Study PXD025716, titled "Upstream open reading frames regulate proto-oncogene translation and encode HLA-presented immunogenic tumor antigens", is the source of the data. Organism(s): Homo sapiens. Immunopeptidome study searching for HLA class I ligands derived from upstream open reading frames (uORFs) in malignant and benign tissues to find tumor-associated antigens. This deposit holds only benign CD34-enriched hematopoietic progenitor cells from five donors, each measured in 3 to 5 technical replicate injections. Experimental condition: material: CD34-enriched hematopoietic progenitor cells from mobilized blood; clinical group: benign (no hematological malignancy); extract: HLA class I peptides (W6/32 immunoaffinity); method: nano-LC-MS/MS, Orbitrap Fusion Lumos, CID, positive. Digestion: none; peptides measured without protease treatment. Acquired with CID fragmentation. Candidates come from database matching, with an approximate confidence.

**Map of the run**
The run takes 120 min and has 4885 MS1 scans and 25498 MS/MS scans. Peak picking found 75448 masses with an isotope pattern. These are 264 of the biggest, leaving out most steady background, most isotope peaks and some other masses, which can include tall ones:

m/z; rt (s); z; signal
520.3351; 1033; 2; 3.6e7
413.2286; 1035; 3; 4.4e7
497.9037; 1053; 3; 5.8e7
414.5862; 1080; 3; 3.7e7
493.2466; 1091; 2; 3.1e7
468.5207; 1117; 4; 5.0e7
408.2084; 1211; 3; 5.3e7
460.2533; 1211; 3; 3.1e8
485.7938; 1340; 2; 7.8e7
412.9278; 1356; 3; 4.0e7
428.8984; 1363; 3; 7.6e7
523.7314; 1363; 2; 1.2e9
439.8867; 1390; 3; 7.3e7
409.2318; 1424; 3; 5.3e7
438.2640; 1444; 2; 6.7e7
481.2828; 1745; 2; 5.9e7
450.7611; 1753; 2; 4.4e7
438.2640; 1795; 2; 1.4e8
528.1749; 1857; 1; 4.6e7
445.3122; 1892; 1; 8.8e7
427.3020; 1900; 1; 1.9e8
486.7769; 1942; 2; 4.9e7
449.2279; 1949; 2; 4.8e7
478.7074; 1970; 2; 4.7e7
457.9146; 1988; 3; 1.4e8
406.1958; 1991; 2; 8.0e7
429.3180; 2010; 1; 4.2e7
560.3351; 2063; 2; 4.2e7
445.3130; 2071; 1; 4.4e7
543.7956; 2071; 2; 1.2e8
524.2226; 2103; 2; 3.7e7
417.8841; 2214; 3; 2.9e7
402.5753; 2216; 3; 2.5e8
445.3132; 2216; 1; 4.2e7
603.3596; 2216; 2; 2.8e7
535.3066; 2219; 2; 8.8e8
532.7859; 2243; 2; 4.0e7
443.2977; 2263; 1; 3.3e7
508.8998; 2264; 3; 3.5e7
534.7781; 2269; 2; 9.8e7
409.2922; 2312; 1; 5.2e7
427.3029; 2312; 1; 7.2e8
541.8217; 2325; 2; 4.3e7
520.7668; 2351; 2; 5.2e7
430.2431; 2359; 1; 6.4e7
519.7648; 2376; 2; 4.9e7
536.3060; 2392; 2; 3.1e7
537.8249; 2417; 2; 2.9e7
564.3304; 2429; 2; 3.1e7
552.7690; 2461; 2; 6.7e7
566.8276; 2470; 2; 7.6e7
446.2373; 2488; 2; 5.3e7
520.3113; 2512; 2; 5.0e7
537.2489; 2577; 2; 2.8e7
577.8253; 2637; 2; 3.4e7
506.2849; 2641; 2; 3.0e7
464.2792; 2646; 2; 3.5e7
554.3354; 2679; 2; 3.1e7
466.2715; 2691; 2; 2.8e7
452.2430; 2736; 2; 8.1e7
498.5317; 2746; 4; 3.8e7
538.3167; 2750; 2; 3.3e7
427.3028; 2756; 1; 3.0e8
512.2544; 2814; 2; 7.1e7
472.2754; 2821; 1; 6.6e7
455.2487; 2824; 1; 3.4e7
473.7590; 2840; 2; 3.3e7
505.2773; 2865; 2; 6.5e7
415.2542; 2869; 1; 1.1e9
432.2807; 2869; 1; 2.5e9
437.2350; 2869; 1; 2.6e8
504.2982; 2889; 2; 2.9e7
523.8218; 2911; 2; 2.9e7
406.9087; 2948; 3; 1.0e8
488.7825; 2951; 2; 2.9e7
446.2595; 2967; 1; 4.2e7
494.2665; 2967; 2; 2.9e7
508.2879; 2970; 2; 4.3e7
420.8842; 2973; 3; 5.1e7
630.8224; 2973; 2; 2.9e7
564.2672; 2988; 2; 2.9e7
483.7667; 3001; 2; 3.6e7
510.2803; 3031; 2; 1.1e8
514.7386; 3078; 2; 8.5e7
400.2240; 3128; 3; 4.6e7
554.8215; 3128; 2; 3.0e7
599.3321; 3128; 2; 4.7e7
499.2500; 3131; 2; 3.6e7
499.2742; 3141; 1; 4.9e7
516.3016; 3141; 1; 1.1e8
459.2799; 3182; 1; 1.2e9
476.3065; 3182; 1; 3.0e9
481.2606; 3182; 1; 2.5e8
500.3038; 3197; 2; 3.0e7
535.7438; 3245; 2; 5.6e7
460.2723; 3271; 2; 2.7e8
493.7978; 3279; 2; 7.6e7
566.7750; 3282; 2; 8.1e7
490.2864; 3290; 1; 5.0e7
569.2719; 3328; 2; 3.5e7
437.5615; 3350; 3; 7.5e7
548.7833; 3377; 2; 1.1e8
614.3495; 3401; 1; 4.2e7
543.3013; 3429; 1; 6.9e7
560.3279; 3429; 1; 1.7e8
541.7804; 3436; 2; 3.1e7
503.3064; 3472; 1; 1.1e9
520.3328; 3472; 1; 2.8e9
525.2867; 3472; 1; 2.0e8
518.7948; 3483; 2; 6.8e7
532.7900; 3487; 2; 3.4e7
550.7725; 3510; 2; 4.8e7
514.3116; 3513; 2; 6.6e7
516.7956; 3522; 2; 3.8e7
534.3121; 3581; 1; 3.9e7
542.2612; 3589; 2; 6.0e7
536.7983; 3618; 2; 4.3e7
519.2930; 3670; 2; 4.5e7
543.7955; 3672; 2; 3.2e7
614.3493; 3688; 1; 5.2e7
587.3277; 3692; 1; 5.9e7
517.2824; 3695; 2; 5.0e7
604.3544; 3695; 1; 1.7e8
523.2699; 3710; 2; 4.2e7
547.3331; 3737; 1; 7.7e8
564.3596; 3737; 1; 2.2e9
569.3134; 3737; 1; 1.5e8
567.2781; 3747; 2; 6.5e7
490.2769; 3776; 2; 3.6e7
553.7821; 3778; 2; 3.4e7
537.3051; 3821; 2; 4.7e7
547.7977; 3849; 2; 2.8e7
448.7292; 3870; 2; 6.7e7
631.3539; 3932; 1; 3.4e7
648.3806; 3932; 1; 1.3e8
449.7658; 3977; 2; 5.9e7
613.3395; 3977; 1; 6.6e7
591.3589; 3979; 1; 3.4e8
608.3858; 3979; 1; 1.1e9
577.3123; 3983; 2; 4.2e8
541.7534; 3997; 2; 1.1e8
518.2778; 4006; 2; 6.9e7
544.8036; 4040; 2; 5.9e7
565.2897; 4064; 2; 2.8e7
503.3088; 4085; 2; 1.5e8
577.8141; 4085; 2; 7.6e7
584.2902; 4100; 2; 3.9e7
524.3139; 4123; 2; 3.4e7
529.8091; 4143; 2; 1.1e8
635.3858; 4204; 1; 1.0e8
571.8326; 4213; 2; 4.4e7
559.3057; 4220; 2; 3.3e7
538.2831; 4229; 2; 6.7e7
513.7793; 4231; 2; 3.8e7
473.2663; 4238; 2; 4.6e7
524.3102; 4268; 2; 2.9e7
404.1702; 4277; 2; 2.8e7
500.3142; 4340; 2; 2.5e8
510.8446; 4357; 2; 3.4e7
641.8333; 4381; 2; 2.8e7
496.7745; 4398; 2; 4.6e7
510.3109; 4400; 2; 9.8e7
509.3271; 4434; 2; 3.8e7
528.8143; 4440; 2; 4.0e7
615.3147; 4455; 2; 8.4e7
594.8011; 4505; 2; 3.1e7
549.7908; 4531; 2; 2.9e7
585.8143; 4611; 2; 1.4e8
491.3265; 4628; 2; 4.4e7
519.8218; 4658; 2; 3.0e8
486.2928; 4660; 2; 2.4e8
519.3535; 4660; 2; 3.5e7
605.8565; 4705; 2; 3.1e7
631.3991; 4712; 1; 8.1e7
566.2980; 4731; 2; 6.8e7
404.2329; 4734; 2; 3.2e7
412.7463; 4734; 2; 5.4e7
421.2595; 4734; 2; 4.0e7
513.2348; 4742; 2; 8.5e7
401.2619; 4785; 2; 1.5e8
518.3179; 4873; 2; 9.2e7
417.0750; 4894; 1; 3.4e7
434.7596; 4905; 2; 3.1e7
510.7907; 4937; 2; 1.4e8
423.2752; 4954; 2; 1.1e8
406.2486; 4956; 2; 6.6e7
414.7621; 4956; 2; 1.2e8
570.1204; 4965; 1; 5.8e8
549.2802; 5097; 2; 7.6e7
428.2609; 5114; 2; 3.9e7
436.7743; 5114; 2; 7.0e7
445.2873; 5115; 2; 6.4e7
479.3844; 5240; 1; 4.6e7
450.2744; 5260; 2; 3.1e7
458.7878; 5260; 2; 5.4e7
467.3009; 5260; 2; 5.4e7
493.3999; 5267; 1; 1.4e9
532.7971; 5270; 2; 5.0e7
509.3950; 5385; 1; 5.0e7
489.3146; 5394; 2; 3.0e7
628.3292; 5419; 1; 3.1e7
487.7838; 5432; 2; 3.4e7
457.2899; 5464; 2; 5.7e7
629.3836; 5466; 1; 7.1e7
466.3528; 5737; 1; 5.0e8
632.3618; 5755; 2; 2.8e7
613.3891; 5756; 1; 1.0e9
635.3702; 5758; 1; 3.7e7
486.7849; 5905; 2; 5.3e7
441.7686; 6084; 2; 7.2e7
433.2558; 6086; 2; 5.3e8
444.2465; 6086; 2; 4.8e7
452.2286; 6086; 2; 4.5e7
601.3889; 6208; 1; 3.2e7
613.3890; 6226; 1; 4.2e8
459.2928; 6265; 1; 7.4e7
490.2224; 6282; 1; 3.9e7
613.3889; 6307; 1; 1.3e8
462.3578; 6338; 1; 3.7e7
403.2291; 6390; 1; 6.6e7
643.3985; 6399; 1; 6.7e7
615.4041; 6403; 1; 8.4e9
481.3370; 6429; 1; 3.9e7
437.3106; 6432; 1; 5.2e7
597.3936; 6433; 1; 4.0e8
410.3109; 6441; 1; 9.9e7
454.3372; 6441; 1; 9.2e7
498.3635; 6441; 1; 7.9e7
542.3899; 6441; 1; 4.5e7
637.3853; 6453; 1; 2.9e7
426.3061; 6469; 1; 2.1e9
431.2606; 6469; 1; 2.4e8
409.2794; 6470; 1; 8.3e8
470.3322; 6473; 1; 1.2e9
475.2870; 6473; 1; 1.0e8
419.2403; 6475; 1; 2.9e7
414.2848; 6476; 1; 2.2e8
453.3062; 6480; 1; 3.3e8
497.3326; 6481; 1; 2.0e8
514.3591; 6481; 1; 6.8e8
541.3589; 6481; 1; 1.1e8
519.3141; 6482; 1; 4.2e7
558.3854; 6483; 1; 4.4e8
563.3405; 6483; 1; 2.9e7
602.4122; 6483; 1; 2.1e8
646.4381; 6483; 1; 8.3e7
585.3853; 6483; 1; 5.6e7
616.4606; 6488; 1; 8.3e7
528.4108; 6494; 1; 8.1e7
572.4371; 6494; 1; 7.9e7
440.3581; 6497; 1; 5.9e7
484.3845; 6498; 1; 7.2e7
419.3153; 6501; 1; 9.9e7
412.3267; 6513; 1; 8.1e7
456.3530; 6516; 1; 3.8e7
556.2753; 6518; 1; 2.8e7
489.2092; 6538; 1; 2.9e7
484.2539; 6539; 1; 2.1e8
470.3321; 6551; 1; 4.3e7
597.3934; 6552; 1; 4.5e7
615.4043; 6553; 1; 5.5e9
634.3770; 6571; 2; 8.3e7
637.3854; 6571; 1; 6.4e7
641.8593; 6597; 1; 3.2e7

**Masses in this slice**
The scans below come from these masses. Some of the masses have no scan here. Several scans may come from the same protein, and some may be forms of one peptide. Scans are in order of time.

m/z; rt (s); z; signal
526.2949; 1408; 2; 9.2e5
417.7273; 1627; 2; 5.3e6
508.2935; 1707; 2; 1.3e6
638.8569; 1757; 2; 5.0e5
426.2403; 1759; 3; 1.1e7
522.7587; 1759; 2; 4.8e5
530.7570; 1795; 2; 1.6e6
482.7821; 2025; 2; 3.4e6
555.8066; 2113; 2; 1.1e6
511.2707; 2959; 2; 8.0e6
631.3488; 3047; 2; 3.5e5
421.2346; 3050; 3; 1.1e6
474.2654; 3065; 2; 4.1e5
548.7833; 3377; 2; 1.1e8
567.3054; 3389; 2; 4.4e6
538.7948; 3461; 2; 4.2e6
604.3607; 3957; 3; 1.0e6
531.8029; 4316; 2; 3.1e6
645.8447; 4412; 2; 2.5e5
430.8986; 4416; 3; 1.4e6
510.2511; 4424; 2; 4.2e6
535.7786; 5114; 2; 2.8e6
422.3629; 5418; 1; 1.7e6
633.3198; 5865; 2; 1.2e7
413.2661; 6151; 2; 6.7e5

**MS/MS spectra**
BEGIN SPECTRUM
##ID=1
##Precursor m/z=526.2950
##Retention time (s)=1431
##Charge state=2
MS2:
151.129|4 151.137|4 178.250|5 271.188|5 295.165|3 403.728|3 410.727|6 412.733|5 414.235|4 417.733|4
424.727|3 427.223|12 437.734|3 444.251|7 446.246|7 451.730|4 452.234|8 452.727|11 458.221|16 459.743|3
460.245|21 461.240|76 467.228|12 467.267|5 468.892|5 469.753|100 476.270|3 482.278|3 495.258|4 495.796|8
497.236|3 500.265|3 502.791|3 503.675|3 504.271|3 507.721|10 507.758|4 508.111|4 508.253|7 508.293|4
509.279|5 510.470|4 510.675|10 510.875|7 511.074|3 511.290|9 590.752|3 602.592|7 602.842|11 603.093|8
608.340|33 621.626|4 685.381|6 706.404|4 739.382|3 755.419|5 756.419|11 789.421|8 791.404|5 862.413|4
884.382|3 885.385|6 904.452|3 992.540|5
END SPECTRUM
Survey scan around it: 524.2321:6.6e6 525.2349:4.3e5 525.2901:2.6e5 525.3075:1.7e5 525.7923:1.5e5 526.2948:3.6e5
Proposed peptides:
1) RRMPPPANL [near certain, 99%]
Ion assignments:
mz,ion
403.728,b7++
414.235,y4
427.223,b3-NH3
444.251,b3
452.234,b8-NH3++
511.290,y5
608.340,y6
739.382,y7
789.421,b7-NH3

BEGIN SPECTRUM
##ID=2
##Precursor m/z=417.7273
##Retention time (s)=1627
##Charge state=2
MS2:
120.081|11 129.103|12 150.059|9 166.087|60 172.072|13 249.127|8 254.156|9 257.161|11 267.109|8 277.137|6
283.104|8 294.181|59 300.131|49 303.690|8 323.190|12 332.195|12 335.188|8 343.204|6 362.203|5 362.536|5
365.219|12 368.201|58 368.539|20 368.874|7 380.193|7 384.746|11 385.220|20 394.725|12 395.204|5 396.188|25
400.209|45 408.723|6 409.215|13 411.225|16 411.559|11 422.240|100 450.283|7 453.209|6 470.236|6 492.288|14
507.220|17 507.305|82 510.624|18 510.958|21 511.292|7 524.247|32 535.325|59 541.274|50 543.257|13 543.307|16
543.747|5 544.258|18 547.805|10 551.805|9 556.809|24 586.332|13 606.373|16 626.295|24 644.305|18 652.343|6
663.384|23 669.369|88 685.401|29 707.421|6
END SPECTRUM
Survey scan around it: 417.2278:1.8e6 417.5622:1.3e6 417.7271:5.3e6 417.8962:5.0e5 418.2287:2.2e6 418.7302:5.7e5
Proposed peptides:
1) GNQIGAKF [near certain, 99%]
Ion assignments:
mz,ion
120.081,imm F
166.087,y1
172.072,b2
257.161,int. GAK
283.104,b3-NH3
294.181,y2
300.131,b3
332.195,y6++
335.188,b7++
365.219,y3
395.204,b4-H2O
396.188,b4-NH3
408.723,p-H2O++
409.215,p-NH3++
422.240,y4
453.209,b5-NH3
470.236,b5
524.247,b6-NH3
535.325,y5
541.274,b6
652.343,b7-NH3
663.384,y6
669.369,b7
Probable co-eluting peptide: HEIYTVGKRF [z=3] - b2 267.109, b3 380.193, y3 450.283, y4 507.305, b4 543.257, y5 606.373, b5 644.305, y6 707.421

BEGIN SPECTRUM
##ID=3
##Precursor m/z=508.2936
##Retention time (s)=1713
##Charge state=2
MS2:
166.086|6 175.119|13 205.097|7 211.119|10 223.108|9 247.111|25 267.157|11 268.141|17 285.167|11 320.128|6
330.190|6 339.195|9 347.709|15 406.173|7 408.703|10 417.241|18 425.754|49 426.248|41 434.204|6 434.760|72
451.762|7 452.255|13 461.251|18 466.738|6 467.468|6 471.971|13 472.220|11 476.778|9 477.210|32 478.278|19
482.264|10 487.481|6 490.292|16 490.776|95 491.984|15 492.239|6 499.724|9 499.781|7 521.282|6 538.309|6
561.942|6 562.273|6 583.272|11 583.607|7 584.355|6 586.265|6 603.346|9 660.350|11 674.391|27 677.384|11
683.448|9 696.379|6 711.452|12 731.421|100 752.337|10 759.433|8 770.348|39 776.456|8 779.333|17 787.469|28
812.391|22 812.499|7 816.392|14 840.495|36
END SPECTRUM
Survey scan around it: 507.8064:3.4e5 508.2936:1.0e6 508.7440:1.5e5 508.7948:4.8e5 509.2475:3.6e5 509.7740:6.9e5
Proposed peptides:
1) QRGPVRVGF [near certain, 99%]
Ion assignments:
mz,ion
166.086,y1
205.097,y2-H2O
211.119,b4-H2O++
223.108,y2
267.157,b2-H2O
268.141,b2-NH3
285.167,b2
339.195,b6-NH3++
347.709,b6++
417.241,b8-NH3++
425.754,b8++
461.251,y4-NH3
478.278,y4
499.781,p-NH3++
521.282,b5-NH3
538.309,b5
677.384,b6-NH3
731.421,y7
776.456,b7-NH3

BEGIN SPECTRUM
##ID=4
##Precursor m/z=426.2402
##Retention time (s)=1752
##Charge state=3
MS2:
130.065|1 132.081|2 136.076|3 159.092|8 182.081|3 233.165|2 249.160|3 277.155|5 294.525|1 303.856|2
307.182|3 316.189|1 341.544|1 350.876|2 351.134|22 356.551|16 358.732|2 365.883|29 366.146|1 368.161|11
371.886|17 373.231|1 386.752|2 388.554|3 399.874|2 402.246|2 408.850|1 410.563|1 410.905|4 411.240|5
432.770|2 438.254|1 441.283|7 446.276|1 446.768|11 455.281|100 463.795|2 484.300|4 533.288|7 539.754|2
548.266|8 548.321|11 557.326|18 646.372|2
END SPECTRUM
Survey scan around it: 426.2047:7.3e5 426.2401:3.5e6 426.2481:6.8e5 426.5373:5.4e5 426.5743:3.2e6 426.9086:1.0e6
Proposed peptides:
1) RRKAFLHWY [very likely, 90%]
Ion assignments:
mz,ion
136.076,imm Y
159.092,imm W
182.081,y1
368.161,y2
386.752,b6++
446.276,b7-H2O++
446.768,b7-NH3++
455.281,b7++
548.321,b8++

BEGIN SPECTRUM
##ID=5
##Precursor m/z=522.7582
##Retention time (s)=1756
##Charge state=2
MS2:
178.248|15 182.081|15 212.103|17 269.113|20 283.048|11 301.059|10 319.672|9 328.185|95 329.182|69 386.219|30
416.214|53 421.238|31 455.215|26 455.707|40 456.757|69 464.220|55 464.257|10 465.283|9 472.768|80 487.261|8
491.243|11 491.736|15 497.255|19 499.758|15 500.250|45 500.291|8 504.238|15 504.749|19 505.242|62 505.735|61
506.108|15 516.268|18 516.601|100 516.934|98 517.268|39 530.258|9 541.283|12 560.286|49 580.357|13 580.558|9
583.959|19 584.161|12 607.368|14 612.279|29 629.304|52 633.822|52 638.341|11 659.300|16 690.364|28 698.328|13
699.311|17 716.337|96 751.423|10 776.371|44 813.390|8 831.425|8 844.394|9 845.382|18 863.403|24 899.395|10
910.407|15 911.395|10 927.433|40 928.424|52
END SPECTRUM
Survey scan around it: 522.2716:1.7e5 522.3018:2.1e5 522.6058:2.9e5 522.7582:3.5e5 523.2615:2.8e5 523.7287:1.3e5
Proposed peptides:
1) KAWENSPNV [near certain, 99%]
Ion assignments:
mz,ion
329.182,y3
386.219,b3
416.214,y4
455.215,b8-H2O++
455.707,b8-NH3++
464.220,b8++
497.255,b4-H2O
530.258,y5
612.279,b5-NH3
629.304,b5
659.300,y6
698.328,b6-H2O
699.311,b6-NH3
716.337,b6
813.390,b7
845.382,y7
899.395,y8-NH3
910.407,b8-NH3
927.433,b8

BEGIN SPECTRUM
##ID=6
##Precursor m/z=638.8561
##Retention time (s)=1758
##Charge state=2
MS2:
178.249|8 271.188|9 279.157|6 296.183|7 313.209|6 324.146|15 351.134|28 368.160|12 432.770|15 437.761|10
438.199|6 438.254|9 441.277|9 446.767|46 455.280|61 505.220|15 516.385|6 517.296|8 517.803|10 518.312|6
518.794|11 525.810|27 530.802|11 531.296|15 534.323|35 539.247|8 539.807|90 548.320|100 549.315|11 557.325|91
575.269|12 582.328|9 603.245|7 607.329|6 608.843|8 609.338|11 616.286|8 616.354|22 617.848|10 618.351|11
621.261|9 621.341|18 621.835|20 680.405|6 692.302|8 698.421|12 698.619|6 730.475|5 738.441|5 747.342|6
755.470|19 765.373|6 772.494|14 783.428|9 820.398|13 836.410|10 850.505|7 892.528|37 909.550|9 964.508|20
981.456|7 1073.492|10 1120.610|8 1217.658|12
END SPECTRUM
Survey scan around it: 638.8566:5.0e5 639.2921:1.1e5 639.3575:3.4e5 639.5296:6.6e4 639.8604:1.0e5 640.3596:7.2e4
Same neutral mass as scan 4, in a different charge state and at about the same time. The peaks in common include scan 4's b7++, b8++ and y2.
Proposed peptides:
1) RRKAFLHWY [near certain, 99%]
Ion assignments:
mz,ion
296.183,b2-NH3
313.209,b2
324.146,int. HW
368.160,y2
446.767,b7-NH3++
455.280,b7++
505.220,y3
539.807,b8-NH3++
548.320,b8++
755.470,b6-NH3
765.373,y5
772.494,b6
836.410,y6
892.528,b7-NH3
909.550,b7
964.508,y7
1120.610,y8

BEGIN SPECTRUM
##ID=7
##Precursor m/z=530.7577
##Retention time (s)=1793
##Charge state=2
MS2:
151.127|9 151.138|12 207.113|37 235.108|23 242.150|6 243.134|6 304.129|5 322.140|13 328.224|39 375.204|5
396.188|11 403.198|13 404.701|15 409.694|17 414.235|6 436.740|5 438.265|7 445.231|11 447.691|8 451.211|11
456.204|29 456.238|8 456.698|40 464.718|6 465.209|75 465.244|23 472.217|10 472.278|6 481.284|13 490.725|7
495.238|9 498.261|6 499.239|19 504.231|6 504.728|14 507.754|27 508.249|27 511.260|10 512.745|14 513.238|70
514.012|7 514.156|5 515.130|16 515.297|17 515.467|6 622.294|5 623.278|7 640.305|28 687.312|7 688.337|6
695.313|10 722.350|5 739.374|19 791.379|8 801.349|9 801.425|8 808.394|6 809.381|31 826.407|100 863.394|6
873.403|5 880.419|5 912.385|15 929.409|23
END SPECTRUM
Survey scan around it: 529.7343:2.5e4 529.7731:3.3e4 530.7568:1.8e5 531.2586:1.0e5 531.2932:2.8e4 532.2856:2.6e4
Proposed peptides:
1) AYSVEHNQL [near certain, 99%]
Ion assignments:
mz,ion
207.113,a2
235.108,b2
242.150,y2-H2O
243.134,y2-NH3
304.129,b3-H2O
322.140,b3
403.198,b4-H2O
404.701,y7-H2O++
456.204,b8-H2O++
456.698,b8-NH3++
465.209,b8++
495.238,y8++
511.260,y4
622.294,y5-H2O
623.278,y5-NH3
640.305,y5
687.312,b6
722.350,y6-NH3
739.374,y6
801.349,b7
808.394,y7-H2O
809.381,y7-NH3
826.407,y7
912.385,b8-NH3
929.409,b8

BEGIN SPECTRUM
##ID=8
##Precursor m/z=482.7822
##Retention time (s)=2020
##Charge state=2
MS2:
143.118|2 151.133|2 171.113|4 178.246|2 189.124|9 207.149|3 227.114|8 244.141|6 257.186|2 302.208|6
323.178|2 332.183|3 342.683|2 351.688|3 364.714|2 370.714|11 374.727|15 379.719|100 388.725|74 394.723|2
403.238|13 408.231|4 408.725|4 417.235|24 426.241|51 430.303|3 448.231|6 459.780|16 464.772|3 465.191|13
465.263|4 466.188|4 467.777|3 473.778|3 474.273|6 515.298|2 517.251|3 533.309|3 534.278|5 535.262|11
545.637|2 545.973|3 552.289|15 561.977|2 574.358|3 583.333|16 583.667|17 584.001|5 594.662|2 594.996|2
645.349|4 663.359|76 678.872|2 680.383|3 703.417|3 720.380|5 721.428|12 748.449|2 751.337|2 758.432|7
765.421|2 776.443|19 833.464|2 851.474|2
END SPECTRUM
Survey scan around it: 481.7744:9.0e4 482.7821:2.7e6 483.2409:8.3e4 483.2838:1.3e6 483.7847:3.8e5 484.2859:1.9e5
Proposed peptides:
1) SRFGSKLGL [near certain, 99%]
Ion assignments:
mz,ion
171.113,y2-H2O
189.124,y2
227.114,b2-NH3
244.141,b2
302.208,y3
323.178,b6-H2O++
332.183,b6++
379.719,b7-H2O++
388.725,b7++
408.231,b8-H2O++
408.725,b8-NH3++
417.235,b8++
430.303,y4
448.231,b4
473.778,p-H2O++
474.273,p-NH3++
517.251,b5-H2O
535.262,b5
574.358,y6
645.349,b6-H2O
663.359,b6
703.417,y7-H2O
721.428,y7
748.449,a7
758.432,b7-H2O
776.443,b7
833.464,b8

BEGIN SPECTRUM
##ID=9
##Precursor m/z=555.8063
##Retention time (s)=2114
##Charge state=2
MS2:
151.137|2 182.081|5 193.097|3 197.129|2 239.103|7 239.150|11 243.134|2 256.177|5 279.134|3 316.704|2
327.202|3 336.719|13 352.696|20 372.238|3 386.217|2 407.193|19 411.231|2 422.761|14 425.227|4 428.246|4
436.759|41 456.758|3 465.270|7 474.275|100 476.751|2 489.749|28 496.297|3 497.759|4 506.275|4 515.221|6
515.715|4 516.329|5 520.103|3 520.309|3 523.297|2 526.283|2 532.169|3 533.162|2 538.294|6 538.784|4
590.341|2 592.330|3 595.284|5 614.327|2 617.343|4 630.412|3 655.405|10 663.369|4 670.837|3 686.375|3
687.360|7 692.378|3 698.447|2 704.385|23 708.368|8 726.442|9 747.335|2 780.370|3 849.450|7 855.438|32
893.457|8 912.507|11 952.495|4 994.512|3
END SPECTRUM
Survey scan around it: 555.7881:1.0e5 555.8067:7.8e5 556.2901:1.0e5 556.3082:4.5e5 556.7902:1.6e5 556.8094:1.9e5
Proposed peptides:
1) VRFLRAEGY [near certain, 99%]
Ion assignments:
mz,ion
182.081,y1
239.103,y2
239.150,b2-NH3
256.177,b2
336.719,b5++
372.238,b6++
386.217,b3-NH3
428.246,b7-NH3++
436.759,b7++
456.758,b8-NH3++
465.270,b8++
497.759,y8-NH3++
506.275,y8++
516.329,b4
595.284,y5
655.405,b5-NH3
708.368,y6
726.442,b6-NH3
855.438,y7
912.507,b8-NH3
994.512,y8-NH3

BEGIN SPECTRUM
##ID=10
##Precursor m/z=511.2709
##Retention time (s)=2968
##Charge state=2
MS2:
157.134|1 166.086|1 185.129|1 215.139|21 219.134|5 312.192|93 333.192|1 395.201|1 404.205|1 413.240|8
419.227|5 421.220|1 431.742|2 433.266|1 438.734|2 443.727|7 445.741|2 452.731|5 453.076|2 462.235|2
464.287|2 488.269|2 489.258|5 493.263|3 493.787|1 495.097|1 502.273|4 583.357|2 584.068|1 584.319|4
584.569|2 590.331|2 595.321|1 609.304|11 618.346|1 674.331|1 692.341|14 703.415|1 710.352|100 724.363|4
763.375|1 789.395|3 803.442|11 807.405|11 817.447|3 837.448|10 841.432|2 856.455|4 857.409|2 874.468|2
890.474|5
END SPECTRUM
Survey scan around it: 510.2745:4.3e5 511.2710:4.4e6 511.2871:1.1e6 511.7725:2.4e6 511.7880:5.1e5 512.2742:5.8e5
Proposed peptides:
1) FGKEFTPPV [near certain, 99%]
Ion assignments:
mz,ion
215.139,y2
312.192,y3
333.192,b3
395.201,b7-H2O++
404.205,b7++
413.240,y4
443.727,b8-H2O++
452.731,b8++
462.235,b4
609.304,b5
692.341,b6-H2O
710.352,b6
789.395,b7-H2O
807.405,b7
817.447,y7
856.455,y8-H2O
874.468,y8

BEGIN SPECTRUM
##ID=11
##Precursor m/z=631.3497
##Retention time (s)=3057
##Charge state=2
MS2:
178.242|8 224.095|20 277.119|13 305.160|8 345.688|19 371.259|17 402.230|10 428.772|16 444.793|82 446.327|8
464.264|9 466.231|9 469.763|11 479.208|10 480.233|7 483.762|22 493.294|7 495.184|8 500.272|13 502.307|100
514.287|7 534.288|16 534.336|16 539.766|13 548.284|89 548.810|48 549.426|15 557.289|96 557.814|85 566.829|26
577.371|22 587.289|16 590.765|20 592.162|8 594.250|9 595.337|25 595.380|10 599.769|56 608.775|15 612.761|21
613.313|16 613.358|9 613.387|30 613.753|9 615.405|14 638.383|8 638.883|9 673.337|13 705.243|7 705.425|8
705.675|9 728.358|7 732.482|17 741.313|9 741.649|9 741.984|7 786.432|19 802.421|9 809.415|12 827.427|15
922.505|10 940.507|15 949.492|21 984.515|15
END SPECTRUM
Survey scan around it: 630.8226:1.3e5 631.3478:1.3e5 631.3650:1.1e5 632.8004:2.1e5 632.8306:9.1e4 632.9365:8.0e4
Proposed peptides:
1) EEDRVVVIRF [near certain, 99%]
Ion assignments:
mz,ion
305.160,y2-NH3
444.793,y7++
502.307,y8++
534.336,y4
548.810,b9++
566.829,y9++
728.358,b6
732.482,y6
809.415,b7-H2O
827.427,b7
922.505,b8-H2O
940.507,b8

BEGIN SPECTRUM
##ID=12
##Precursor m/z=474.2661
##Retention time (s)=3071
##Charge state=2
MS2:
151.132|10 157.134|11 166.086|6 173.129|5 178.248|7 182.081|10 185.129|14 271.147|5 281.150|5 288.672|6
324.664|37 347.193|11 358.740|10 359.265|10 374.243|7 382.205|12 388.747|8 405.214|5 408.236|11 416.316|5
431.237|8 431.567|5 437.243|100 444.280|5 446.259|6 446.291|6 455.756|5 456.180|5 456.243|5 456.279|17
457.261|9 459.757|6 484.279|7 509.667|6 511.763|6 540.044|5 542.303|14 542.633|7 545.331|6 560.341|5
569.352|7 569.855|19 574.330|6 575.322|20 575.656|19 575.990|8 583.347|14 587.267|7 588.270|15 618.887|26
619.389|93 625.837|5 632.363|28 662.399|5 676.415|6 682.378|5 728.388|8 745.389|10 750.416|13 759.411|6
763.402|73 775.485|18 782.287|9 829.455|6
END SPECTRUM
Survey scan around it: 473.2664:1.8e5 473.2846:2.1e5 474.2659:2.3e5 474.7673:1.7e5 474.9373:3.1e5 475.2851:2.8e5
Proposed peptides:
1) ALMSKLDGI [near certain, 99%]
Ion assignments:
mz,ion
157.134,a2
185.129,b2
382.205,y7++
545.331,y5
632.363,y6
745.389,y7-H2O
759.411,b7
763.402,y7

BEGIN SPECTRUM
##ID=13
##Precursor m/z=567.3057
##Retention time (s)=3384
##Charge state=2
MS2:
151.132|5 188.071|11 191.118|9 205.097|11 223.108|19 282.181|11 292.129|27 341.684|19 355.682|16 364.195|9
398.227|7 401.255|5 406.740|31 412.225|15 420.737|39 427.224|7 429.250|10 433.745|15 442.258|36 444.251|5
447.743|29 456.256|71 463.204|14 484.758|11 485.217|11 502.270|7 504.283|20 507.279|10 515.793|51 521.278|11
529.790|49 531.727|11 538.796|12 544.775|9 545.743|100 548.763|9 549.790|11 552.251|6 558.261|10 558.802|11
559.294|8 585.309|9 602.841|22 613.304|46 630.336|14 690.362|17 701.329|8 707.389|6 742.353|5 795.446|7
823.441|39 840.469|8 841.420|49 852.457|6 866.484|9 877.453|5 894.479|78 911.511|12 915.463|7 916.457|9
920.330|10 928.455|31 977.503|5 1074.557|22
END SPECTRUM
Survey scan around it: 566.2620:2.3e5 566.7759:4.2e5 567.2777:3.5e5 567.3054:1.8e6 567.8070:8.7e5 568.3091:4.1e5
Proposed peptides:
1) RRMWPLAFG [near certain, 99%]
Ion assignments:
mz,ion
205.097,y2-H2O
223.108,y2
282.181,int. PLA
355.682,b5-NH3++
364.195,b5++
412.225,b6-NH3++
420.737,b6++
427.224,b3-NH3
429.250,int. PLAF
444.251,b3
447.743,b7-NH3++
456.256,b7++
504.283,y5
521.278,b8-NH3++
529.790,b8++
613.304,b4-NH3
630.336,b4
690.362,y6
823.441,b6-NH3
840.469,b6
894.479,b7-NH3
911.511,b7
977.503,y8

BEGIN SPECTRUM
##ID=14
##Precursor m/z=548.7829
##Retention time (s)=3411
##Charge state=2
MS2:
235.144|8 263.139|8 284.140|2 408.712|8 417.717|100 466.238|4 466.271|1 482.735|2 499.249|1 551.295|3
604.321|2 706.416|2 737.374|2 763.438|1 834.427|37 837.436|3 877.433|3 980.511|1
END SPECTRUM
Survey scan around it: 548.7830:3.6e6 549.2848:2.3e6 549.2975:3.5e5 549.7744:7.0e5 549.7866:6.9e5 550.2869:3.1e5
Proposed peptides:
1) VYPWTQRF [near certain, 99%]
Ion assignments:
mz,ion
235.144,a2
263.139,b2
284.140,int. PW
408.712,y6-H2O++
417.717,y6++
499.249,y7++
551.295,y4
737.374,y5
834.427,y6

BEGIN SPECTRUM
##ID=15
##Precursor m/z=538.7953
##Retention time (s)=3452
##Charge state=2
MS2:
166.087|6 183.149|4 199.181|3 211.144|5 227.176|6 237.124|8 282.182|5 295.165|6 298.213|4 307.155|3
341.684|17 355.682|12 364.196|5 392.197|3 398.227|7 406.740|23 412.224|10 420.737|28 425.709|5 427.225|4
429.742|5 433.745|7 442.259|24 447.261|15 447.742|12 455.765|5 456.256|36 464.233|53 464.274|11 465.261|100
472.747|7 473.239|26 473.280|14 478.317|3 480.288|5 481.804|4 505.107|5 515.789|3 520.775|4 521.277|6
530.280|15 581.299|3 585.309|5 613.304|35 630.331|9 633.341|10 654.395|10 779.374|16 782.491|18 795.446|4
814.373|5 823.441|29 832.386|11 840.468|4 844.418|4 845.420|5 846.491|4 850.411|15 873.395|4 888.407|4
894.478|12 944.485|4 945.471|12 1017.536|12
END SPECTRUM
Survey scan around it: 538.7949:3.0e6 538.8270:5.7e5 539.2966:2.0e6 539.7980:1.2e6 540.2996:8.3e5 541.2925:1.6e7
Relative to scan 13, the neutral mass is about 57.02 Da lighter. Recurring here: that scan's b4, b5++, b6, b6++ and b7++. Shifted by that mass: scan 13's y2 to 166.087 (y1 here), y5 to 447.261 (y4 here), y6 to 633.341 (y5 here).
Proposed peptides:
1) RRMWPLAF [near certain, 99%]
Ion assignments:
mz,ion
166.087,y1
237.124,y2
282.182,int. PLA
307.155,b4-NH3++
355.682,b5-NH3++
364.196,b5++
412.224,b6-NH3++
420.737,b6++
427.225,b3-NH3
447.261,y4
447.742,b7-NH3++
456.256,b7++
530.280,p-NH3++
613.304,b4-NH3
630.331,b4
633.341,y5
823.441,b6-NH3
840.468,b6
894.478,b7-NH3

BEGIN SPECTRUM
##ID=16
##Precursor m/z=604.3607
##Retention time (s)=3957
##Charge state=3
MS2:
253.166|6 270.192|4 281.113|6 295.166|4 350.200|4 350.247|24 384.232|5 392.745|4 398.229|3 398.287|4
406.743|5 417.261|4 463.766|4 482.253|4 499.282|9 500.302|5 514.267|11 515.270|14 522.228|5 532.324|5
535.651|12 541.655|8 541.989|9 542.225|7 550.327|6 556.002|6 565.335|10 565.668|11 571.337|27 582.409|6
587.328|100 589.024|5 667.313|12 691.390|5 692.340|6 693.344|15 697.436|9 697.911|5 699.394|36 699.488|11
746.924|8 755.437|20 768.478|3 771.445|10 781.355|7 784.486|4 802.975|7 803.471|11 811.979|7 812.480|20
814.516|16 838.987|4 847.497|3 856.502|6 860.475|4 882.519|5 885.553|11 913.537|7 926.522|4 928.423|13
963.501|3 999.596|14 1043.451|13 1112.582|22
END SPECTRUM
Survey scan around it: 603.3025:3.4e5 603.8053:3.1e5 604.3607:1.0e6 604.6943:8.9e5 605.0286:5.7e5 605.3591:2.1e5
Proposed peptides:
1) LRFPGQLNADLRKLAV [near certain, 99%]
Ion assignments:
mz,ion
253.166,b2-NH3
270.192,b2
350.200,b6++
350.247,y6++
398.229,b7-NH3++
398.287,int. LRK
406.743,b7++
417.261,b3
463.766,b8++
499.282,b9++
500.302,y9++
571.337,b5
691.390,b12++
697.911,y13++
699.394,b6
699.488,y6
746.924,b13-NH3++
755.437,b13++
771.445,y14++
784.486,a7
802.975,b14-H2O++
803.471,b14-NH3++
811.979,b14++
812.480,b7
814.516,y7
838.987,b15-NH3++
847.497,b15++
885.553,y8
926.522,b8
999.596,y9
1112.582,b10
Probable co-eluting peptide: KYM(+15.99)DINFDF [z=2] - y2 281.113, y4 542.225, b5 667.313, b6 781.355, b7 928.423, b8 1043.451

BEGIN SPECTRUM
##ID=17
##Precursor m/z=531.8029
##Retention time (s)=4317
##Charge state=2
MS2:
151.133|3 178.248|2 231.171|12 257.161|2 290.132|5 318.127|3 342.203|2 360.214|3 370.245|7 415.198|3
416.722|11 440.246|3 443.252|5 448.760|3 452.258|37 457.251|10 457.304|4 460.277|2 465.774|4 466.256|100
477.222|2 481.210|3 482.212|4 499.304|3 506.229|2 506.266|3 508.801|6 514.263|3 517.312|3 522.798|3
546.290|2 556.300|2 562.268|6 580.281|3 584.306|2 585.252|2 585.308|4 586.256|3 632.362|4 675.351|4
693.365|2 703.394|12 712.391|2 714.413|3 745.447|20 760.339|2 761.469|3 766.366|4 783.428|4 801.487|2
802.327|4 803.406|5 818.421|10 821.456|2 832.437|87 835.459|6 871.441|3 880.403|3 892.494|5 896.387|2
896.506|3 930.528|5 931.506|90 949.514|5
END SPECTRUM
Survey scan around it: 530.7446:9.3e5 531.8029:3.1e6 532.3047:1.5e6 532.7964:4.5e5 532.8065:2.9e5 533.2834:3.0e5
Proposed peptides:
1) IGAKFWEVI [near certain, 99%]
Ion assignments:
mz,ion
231.171,y2
257.161,int. GAK
342.203,y3-H2O
360.214,y3
370.245,b4
415.198,int. WEV
416.722,b7++
457.251,b8-H2O++
466.256,b8++
499.304,b5-H2O
517.312,b5
522.798,p-H2O++
546.290,y4
562.268,int. FWEV
675.351,y5-H2O
693.365,y5
703.394,b6
821.456,y6
832.437,b7
892.494,y7
931.506,b8
949.514,y8

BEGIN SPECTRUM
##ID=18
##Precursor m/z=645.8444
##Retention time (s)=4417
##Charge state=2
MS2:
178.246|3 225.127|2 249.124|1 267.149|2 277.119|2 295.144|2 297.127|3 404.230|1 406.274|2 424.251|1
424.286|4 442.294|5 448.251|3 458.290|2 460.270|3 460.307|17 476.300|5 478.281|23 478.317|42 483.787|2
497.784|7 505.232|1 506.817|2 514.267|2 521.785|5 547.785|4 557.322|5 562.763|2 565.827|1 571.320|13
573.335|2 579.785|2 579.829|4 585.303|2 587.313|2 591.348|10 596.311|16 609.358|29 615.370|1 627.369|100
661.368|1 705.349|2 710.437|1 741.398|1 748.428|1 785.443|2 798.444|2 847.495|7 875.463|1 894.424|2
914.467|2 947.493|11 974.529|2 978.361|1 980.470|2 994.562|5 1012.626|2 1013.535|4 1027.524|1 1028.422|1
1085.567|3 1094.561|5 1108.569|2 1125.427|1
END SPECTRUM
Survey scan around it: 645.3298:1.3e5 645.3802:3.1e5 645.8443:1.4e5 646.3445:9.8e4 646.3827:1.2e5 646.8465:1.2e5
Proposed peptides:
1) VPFPRLHFFM [near certain, 99%]
Ion assignments:
mz,ion
297.127,y2
424.251,b7++
497.784,b8++
547.785,y8++
571.320,b9++
596.311,y9++
710.437,b6
847.495,b7
947.493,y7
994.562,b8
1094.561,y8
Probable co-eluting peptide: FEVESLFQKY [z=2] - b2 277.119, b4 505.232, y4 585.303, b6 705.349, y7 914.467, b8 980.470, y8 1013.535, b9 1108.569

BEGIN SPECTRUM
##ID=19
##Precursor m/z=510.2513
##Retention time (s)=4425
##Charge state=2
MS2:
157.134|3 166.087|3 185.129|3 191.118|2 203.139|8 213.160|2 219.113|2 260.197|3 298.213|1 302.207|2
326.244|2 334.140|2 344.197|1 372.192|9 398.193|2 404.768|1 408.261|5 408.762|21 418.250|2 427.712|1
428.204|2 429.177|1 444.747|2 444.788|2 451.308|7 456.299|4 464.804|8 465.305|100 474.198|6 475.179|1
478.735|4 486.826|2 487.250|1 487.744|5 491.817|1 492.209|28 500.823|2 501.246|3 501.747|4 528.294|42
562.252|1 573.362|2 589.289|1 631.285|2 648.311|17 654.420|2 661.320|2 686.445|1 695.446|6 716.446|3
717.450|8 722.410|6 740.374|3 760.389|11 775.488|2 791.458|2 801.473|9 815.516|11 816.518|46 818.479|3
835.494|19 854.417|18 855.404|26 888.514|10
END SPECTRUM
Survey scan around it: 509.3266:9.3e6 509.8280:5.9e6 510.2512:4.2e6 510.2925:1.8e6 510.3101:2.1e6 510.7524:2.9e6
Proposed peptides:
1) (-17.03)-QIFRPDNF [toss-up, 50%]
2) (-17.03)-QLFRPDNF [toss-up, 50%]
Mass alone cannot separate the I and L versions.
Ion assignments (best match):
mz,ion
166.087,y1
344.197,a3
372.192,b3
398.193,y6++
427.712,b7++
474.198,y4-H2O
475.179,y4-NH3
492.209,y4
501.246,p-H2O++
501.747,p-H2O++ isotope
528.294,b4
631.285,y5-NH3
648.311,y5
740.374,b6
854.417,b7
Probable co-eluting peptide: AFDLDVVKL [z=2] - b2 219.113, y2 260.197, b3 334.140, b5 562.252, y5 573.362, b6 661.320, y6 686.445, b7 760.389, y7 801.473

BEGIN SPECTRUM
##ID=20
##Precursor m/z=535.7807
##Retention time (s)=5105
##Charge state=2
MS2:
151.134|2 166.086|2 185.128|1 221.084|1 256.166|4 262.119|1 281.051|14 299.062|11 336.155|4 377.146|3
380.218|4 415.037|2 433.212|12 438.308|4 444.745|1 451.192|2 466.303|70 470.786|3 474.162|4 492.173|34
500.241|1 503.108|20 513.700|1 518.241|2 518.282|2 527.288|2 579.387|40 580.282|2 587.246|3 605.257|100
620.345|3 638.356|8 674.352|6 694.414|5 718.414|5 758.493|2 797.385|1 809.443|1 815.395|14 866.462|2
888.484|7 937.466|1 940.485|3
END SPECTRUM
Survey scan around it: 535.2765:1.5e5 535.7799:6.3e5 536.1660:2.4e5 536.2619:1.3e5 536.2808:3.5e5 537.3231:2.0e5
Proposed peptides:
1) ALAPILDDGW [near certain, 99%]
Ion assignments:
mz,ion
185.128,b2
256.166,b3
262.119,y2
377.146,y3
438.308,a5
466.303,b5
474.162,y4-H2O
492.173,y4
579.387,b6
587.246,y5-H2O
605.257,y5
694.414,b7
797.385,y7-H2O
809.443,b8
815.395,y7
866.462,b9

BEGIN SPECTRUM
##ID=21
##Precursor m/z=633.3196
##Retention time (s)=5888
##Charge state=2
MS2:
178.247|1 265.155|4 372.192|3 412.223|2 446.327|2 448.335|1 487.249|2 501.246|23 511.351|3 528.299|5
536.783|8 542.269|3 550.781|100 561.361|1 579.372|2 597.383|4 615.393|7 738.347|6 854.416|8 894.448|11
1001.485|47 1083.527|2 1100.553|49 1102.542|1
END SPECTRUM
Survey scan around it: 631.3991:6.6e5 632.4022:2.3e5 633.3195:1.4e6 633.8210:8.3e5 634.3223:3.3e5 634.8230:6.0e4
Proposed peptides:
1) (-17.03)-QIFRPDNFVF [near certain, 99%]
Ion assignments:
mz,ion
265.155,y2
372.192,b3
412.223,y3
501.246,b8++
528.299,b4
542.269,b9-NH3++
550.781,b9++
738.347,y6
854.416,b7
894.448,y7
1001.485,b8
1083.527,b9-NH3
1100.553,b9

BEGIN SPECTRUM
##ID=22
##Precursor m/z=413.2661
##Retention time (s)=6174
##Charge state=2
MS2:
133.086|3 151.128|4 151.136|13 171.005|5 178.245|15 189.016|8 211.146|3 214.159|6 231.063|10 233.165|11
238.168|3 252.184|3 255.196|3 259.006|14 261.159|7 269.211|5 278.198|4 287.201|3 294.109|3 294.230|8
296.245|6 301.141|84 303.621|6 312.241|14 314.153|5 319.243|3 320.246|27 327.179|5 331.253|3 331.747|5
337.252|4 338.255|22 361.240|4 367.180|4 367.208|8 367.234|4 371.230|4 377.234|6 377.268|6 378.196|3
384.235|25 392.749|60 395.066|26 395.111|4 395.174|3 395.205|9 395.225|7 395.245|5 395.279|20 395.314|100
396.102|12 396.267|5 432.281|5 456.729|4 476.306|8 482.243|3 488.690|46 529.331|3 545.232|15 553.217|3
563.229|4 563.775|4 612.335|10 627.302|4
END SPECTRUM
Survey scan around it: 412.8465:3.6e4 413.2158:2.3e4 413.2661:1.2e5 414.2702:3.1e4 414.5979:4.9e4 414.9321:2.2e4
Proposed peptides: not identified

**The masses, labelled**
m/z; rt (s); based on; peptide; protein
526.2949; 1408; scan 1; RRMPPPANL; PRRC2C (or a close relative)
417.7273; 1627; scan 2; GNQIGAKF; TUBB (or a close relative)
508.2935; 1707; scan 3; QRGPVRVGF; SIK2
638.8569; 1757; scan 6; RRKAFLHWY; TUBB (or a close relative)
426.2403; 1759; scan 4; RRKAFLHWY; TUBB (or a close relative)
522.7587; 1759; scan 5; KAWENSPNV; PRRC2C
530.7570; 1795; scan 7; AYSVEHNQL; PRRC2C
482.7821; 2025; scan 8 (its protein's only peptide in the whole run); SRFGSKLGL; CYP19A1 (rests on one peptide)
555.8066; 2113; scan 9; VRFLRAEGY; ITGB7
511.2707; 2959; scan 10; FGKEFTPPV; HBB (or a close relative)
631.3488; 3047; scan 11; EEDRVVVIRF; TXNL4A
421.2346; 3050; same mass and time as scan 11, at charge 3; EEDRVVVIRF; TXNL4A
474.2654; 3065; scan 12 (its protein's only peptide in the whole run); ALMSKLDGI; ADCY7 (rests on one peptide)
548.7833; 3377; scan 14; VYPWTQRF; HBB (or a close relative)
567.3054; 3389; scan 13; RRMWPLAFG; MICOS10
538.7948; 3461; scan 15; RRMWPLAF; MICOS10
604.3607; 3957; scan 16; LRFPGQLNADLRKLAV; TUBB (or a close relative)
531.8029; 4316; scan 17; IGAKFWEVI; TUBB (or a close relative)
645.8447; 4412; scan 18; VPFPRLHFFM; TUBB (or a close relative)
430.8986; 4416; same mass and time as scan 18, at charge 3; VPFPRLHFFM; TUBB (or a close relative)
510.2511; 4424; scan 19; (-17.03)-QIFRPDNF (I or L uncertain); TUBB (or a close relative)
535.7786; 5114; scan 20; ALAPILDDGW; ITGB7
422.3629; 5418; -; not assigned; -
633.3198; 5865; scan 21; (-17.03)-QIFRPDNFVF; TUBB (or a close relative)
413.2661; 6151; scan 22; not assigned; -

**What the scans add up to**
- Scans 1, 5 and 7: 3 peptides of Protein PRRC2C (PRRC2C, Q9Y520). These scans cover residues 52-60, 846-854 and 2255-2263 of its 2896 residues. 1 of the peptides could also come from a close relative.
- Scans 2, 4, 6, 16, 17, 18, 19 and 21: 7 peptides of Tubulin beta chain (TUBB, P07437). These scans cover residues 13-24, 83-92, 240-255, 258-267 and 390-398 of its 444 residues. Each could also come from a close relative.
- Scans 9 and 20: 2 peptides of Integrin beta-7 (ITGB7, P26010). These scans cover residues 142-150 and 678-687 of its 798 residues.
- Scans 10 and 14: 2 peptides of Hemoglobin subunit beta (HBB, P68871). These scans cover residues 35-42 and 119-127 of its 147 residues. 1 of the peptides could also come from a close relative.
- Scans 13 and 15: 2 peptides of MICOS complex subunit MIC10 (MICOS10, Q5TGZ0). These scans cover residues 38-46 of its 78 residues.